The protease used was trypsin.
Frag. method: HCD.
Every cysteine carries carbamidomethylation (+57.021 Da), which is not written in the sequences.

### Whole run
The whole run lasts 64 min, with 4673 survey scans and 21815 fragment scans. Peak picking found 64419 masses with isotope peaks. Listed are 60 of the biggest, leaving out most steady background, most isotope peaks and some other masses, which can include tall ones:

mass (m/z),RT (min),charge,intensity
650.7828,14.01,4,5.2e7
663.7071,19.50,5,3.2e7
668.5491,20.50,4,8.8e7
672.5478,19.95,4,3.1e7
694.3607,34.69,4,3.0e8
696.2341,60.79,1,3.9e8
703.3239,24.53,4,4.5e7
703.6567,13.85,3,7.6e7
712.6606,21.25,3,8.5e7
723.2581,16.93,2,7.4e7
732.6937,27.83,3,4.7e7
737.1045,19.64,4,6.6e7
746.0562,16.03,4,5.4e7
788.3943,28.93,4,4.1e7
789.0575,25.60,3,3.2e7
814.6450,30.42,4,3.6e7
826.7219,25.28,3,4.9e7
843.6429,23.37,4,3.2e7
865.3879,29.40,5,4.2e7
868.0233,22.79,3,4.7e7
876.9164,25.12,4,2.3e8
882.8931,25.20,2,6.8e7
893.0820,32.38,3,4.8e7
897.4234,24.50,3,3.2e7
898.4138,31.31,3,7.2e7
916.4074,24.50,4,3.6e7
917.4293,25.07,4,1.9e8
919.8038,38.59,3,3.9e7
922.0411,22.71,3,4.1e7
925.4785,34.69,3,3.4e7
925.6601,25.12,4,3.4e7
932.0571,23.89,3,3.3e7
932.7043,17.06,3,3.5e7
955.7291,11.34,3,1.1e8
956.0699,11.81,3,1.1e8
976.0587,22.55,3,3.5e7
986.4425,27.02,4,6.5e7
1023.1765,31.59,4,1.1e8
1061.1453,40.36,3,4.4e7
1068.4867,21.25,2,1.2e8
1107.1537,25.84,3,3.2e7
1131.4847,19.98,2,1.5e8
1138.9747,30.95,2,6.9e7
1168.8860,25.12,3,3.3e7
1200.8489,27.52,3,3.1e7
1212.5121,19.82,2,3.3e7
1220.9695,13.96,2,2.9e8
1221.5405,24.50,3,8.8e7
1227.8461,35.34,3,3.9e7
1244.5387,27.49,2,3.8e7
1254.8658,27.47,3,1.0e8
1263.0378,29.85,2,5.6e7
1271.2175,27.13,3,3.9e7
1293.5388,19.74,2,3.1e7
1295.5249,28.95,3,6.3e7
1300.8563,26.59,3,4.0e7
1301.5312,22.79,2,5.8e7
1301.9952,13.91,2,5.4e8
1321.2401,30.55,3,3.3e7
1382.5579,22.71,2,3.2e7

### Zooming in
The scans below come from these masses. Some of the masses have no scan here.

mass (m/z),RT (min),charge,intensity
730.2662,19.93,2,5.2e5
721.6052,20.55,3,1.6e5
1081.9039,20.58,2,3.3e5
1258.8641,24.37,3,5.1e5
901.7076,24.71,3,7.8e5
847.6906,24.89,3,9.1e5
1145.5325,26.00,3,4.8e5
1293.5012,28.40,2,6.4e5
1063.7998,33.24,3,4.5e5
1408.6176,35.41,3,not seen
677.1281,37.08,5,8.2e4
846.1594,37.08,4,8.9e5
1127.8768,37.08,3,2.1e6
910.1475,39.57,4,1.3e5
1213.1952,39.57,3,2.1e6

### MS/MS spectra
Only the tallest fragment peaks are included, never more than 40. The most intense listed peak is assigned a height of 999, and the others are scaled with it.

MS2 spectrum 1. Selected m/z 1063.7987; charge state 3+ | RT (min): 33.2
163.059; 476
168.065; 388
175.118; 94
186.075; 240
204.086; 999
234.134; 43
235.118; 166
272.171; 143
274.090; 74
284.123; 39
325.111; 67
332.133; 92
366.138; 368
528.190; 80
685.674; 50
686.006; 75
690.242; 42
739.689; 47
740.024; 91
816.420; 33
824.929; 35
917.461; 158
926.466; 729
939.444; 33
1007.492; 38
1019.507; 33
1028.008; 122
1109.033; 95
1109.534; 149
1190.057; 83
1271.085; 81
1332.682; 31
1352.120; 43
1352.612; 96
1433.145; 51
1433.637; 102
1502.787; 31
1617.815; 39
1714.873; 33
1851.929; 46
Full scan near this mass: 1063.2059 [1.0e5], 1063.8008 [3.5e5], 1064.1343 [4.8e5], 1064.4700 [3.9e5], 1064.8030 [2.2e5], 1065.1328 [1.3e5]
Fragment annotation: nothing assigned
Ranked matches: unidentified

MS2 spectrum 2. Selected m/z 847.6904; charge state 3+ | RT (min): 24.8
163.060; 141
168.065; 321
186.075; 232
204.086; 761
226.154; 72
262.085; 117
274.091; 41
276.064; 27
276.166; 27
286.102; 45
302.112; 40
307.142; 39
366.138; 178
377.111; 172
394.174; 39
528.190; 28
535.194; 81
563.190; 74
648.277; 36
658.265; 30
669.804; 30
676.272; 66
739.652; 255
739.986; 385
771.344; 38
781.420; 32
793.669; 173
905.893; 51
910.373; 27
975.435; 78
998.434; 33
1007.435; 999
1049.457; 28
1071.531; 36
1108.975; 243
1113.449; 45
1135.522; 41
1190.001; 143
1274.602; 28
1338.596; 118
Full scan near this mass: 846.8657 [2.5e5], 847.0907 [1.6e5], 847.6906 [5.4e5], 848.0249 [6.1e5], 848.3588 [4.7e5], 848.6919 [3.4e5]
Fragment annotation: 168.065 HexNAc-2H2O; 186.075 HexNAc-H2O; 204.086 HexNAc; 226.154 internal PK; 262.085 b2; 276.064 internal CD; 302.112 internal DW; 307.142 y2; 366.138 HexHexNAc; 377.111 b3; 394.174 y3; 528.190 Hex2HexNAc; 535.194 a4; 563.190 b4; 648.277 a5; 658.265 b5-H2O; 676.272 b5; 739.652 Y2^3; 739.986 Y2^3 13C; 793.669 Y3^3; 905.893 Y0^2; 910.373 y8; 1007.435 Y1^2; 1108.975 Y2^2; 1135.522 y10; 1190.001 Y3^2
Ranked matches:
1. TCDWLPKPN(HexNAc2Hex2)M(ox)SASCK [90%]

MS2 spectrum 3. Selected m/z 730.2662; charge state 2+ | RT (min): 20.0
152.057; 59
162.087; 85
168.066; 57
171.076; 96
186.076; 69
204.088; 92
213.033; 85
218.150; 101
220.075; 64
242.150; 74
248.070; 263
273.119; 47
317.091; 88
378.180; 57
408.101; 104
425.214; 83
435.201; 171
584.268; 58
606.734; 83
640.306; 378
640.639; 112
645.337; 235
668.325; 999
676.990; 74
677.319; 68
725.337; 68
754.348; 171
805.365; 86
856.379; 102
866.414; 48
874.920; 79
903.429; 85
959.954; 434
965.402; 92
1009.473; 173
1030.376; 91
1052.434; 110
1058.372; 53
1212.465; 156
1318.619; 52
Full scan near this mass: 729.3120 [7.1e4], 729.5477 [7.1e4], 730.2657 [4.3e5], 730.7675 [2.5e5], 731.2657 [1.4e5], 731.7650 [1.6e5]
Fragment annotation: 218.150 y2; 220.075 a2; 248.070 b2; 378.180 y3; 408.101 b3; 435.201 y4; 606.734 y10^2; 645.337 y6; 805.365 y7; 965.402 y8; 1052.434 y9; 1212.465 y10
Ranked matches:
1. SCCSCCPLGCAK [99%]

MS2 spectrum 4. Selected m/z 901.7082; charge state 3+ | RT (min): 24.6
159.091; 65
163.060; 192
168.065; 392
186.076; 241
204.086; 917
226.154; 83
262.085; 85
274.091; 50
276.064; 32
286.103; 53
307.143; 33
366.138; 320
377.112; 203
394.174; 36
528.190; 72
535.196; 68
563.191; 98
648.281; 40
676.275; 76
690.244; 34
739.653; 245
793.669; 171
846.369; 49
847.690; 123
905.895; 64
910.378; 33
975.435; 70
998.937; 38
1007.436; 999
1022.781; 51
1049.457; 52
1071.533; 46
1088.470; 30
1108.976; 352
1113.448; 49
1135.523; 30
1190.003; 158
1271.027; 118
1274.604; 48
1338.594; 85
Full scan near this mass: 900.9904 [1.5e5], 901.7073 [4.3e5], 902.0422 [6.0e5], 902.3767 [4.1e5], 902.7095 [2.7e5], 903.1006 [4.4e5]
Fragment annotation: 159.091 imm W; 168.065 HexNAc-2H2O; 186.076 HexNAc-H2O; 204.086 HexNAc; 226.154 internal PK; 262.085 b2; 276.064 internal CD; 307.143 y2; 366.138 HexHexNAc; 377.112 b3; 394.174 y3; 528.190 Hex2HexNAc; 535.196 a4; 563.191 b4; 648.281 a5; 676.275 b5; 739.653 Y2^3; 793.669 Y3^3; 846.369 y14-H2O^2; 847.690 Y4^3; 905.895 Y0^2; 910.378 y8; 1007.436 Y1^2; 1108.976 Y2^2; 1135.523 y10; 1190.003 Y3^2; 1271.027 Y4^2
Ranked matches:
1. TCDWLPKPNM(ox)SASCK carrying about 892 Da of N-glycan of unsettled composition [90%]

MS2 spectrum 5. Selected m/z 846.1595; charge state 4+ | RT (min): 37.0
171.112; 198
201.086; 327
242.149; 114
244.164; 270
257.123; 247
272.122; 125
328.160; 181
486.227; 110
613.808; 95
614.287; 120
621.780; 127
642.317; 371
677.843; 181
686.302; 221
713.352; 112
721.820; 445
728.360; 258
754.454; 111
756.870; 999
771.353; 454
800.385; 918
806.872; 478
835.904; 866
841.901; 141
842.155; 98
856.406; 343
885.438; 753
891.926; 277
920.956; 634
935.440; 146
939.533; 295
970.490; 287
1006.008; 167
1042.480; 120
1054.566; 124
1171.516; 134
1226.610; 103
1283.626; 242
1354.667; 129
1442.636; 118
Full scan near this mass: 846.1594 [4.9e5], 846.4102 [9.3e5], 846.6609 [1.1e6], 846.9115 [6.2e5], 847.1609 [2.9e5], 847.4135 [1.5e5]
Fragment annotation: 171.112 internal AV; 201.086 internal EA; 242.149 internal AVA; 244.164 y2; 257.123 b3; 272.122 internal AEA; 328.160 b4; 486.227 b6; 613.808 y13^2; 614.287 b7; 642.317 y14^2; 713.352 b8; 728.360 y16^2; 754.454 y7; 756.870 y17^2; 800.385 y18^2; 835.904 y19^2; 841.901 prec-NH3^4; 842.155 prec-NH3^4 13C; 885.438 y20^2; 920.956 y21^2; 939.533 y10; 970.490 y22^2; 1006.008 y23^2; 1042.480 b11; 1054.566 y11; 1171.516 b12; 1226.610 y13; 1283.626 y14; 1354.667 y15; 1442.636 b15
Ranked matches:
1. GAQAGTQVEEAEAEAVAVASGTAGGDDGGASGRPLPK [99%]

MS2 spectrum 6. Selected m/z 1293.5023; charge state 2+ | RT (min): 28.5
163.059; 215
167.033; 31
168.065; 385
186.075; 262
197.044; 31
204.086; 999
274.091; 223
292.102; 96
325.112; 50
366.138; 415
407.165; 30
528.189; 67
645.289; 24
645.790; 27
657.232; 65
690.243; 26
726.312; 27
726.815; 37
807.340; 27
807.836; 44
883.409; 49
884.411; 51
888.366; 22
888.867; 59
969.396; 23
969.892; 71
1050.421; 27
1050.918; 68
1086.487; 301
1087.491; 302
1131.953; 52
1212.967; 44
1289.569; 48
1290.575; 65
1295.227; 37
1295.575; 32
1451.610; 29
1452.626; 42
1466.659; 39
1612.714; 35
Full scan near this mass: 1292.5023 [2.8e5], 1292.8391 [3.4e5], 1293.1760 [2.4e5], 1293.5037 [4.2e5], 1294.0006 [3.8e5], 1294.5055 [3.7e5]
Fragment annotation: nothing assigned
Ranked matches: no peptide assigned

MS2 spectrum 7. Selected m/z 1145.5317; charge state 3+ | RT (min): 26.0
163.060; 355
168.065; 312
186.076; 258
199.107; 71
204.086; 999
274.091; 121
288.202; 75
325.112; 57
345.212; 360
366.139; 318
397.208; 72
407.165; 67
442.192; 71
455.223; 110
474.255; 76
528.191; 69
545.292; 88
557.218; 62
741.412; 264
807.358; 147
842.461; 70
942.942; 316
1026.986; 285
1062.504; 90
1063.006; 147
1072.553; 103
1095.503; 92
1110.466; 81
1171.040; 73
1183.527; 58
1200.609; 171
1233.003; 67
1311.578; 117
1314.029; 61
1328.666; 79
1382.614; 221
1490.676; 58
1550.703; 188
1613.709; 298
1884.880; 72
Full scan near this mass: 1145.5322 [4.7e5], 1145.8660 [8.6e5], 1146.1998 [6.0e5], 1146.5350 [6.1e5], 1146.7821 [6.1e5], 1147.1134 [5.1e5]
Fragment annotation: 199.107 internal PT; 345.212 y3; 397.208 internal PVAE; 442.192 internal PETGG; 455.223 b5; 474.255 y4; 545.292 y5; 557.218 internal PTGGED; 741.412 y7; 842.461 y8; 942.942 y20^2; 1026.986 y22^2; 1062.504 y23^2; 1063.006 y23^2 13C; 1072.553 y10; 1095.503 b13; 1200.609 y12; 1311.578 b15; 1328.666 y14; 1382.614 b16; 1490.676 y33^2; 1550.703 b18; 1884.880 y20
Ranked matches:
1. QAPSAPETGGAGASEAPAPTGGEDGAGAETTPVAEPTK [90%]

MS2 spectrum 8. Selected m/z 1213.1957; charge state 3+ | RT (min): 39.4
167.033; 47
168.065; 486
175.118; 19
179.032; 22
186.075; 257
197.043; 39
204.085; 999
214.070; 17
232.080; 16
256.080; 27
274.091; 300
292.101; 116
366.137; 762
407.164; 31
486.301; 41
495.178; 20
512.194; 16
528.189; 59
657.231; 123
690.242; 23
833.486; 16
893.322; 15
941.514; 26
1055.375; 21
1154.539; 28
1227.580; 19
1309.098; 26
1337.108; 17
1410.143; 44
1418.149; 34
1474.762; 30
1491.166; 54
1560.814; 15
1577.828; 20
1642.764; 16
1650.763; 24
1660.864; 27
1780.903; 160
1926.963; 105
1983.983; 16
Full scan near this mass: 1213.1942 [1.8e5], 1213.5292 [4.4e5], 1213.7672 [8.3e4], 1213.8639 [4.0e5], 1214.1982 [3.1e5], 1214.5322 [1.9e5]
Fragment annotation: 168.065 HexNAc-2H2O; 175.118 y1; 186.075 HexNAc-H2O; 204.085 HexNAc; 274.091 NeuAc-H2O; 292.101 NeuAc; 366.137 HexHexNAc; 486.301 y4; 512.194 HexHexNAcFuc; 528.189 Hex2HexNAc; 657.231 HexHexNAcNeuAc; 833.486 y7; 1154.539 Y4^2; 1577.828 Y0; 1780.903 Y1; 1926.963 Y1+Fuc; 1983.983 Y2
Ranked matches:
1. MIEN(HexNAc4Hex5Fuc1NeuAc1)GSLSFLPTLR [90%]

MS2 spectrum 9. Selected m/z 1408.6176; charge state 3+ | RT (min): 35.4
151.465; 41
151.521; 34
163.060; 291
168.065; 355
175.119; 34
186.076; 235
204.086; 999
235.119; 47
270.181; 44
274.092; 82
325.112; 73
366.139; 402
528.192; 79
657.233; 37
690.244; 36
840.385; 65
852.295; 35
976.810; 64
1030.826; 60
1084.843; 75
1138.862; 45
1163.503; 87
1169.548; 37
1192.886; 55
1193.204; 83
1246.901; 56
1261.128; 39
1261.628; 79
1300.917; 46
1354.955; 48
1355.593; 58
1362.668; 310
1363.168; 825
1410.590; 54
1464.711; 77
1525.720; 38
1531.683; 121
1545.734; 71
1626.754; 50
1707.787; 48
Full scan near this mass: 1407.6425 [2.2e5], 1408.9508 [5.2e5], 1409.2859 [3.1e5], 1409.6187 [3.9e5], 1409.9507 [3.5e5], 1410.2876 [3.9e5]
Fragment annotation: nothing assigned
Ranked matches: none found

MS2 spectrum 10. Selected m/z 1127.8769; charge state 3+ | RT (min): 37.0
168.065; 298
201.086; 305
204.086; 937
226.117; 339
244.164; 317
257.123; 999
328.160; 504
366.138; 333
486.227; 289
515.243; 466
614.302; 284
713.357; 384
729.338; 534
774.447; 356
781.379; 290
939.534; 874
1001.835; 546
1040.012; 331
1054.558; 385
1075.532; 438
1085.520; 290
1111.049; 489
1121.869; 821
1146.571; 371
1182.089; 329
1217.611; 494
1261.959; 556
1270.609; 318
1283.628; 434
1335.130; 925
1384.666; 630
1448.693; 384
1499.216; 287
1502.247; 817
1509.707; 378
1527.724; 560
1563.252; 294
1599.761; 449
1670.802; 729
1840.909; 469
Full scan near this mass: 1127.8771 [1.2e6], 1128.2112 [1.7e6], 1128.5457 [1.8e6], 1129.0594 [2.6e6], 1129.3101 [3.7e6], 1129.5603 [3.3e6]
Same neutral mass as scan 5, at another charge and at about the same time. Recurring here: that scan's b3, b4, b6, b8, y2, y10, y11 and y14.
Fragment annotation: 201.086 internal EA; 244.164 y2; 257.123 b3; 328.160 b4; 486.227 b6; 713.357 b8; 939.534 y10; 1054.558 y11; 1121.869 prec-H2O^3; 1270.609 y28^2; 1283.628 y14; 1335.130 y29^2; 1384.666 y30^2; 1448.693 y31^2; 1499.216 y32^2; 1527.724 y33^2; 1563.252 y34^2; 1599.761 y18; 1670.802 y19; 1840.909 y21
Ranked matches:
1. GAQAGTQVEEAEAEAVAVASGTAGGDDGGASGRPLPK [90%]

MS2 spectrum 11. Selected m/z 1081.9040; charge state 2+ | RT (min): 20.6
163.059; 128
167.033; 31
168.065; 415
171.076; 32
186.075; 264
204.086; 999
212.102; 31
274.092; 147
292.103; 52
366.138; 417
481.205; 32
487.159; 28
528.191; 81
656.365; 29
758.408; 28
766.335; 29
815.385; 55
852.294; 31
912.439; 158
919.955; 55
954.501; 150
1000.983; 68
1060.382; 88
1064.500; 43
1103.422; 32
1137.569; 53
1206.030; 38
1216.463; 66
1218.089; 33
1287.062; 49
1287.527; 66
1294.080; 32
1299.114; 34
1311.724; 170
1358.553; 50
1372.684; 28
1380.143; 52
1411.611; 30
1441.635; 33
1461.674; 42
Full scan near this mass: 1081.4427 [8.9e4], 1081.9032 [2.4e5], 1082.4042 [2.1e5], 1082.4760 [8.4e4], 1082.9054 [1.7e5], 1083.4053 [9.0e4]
Fragment annotation: 481.205 y4; 487.159 b4; 1060.382 y9; 1103.422 b11; 1216.463 y11; 1287.527 y12; 1358.553 y13
Ranked matches:
1. DPNCSCAAAGVSCTCASSCK [90%]

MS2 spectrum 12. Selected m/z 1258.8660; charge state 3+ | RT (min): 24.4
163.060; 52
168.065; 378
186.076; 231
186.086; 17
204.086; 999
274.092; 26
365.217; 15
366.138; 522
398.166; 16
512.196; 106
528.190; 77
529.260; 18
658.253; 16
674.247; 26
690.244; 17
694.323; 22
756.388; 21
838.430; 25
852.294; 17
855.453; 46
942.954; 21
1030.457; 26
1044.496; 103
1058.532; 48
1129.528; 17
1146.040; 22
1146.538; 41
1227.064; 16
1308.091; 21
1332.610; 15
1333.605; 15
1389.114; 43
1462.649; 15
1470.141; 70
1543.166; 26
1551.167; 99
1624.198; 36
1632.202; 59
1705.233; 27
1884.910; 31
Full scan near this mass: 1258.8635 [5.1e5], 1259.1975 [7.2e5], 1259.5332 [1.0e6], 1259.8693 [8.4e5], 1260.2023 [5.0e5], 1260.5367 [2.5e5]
Fragment annotation: nothing assigned
Ranked matches: unknown

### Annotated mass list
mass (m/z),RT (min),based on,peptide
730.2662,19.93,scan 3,SCCSCCPLGCAK
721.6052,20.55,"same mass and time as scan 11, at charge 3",DPNCSCAAAGVSCTCASSCK
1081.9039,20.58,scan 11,DPNCSCAAAGVSCTCASSCK
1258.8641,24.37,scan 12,unknown
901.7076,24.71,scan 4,TCDWLPKPNM(ox)SASCK carrying about 892 Da of N-glycan of unsettled composition
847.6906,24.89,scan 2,TCDWLPKPN(HexNAc2Hex2)M(ox)SASCK
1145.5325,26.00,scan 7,QAPSAPETGGAGASEAPAPTGGEDGAGAETTPVAEPTK
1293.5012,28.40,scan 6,unknown
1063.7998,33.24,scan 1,unknown
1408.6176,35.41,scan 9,unknown
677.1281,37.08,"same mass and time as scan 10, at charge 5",GAQAGTQVEEAEAEAVAVASGTAGGDDGGASGRPLPK
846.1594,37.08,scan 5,GAQAGTQVEEAEAEAVAVASGTAGGDDGGASGRPLPK
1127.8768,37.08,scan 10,GAQAGTQVEEAEAEAVAVASGTAGGDDGGASGRPLPK
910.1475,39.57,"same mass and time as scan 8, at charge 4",MIEN(HexNAc4Hex5Fuc1NeuAc1)GSLSFLPTLR
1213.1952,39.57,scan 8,MIEN(HexNAc4Hex5Fuc1NeuAc1)GSLSFLPTLR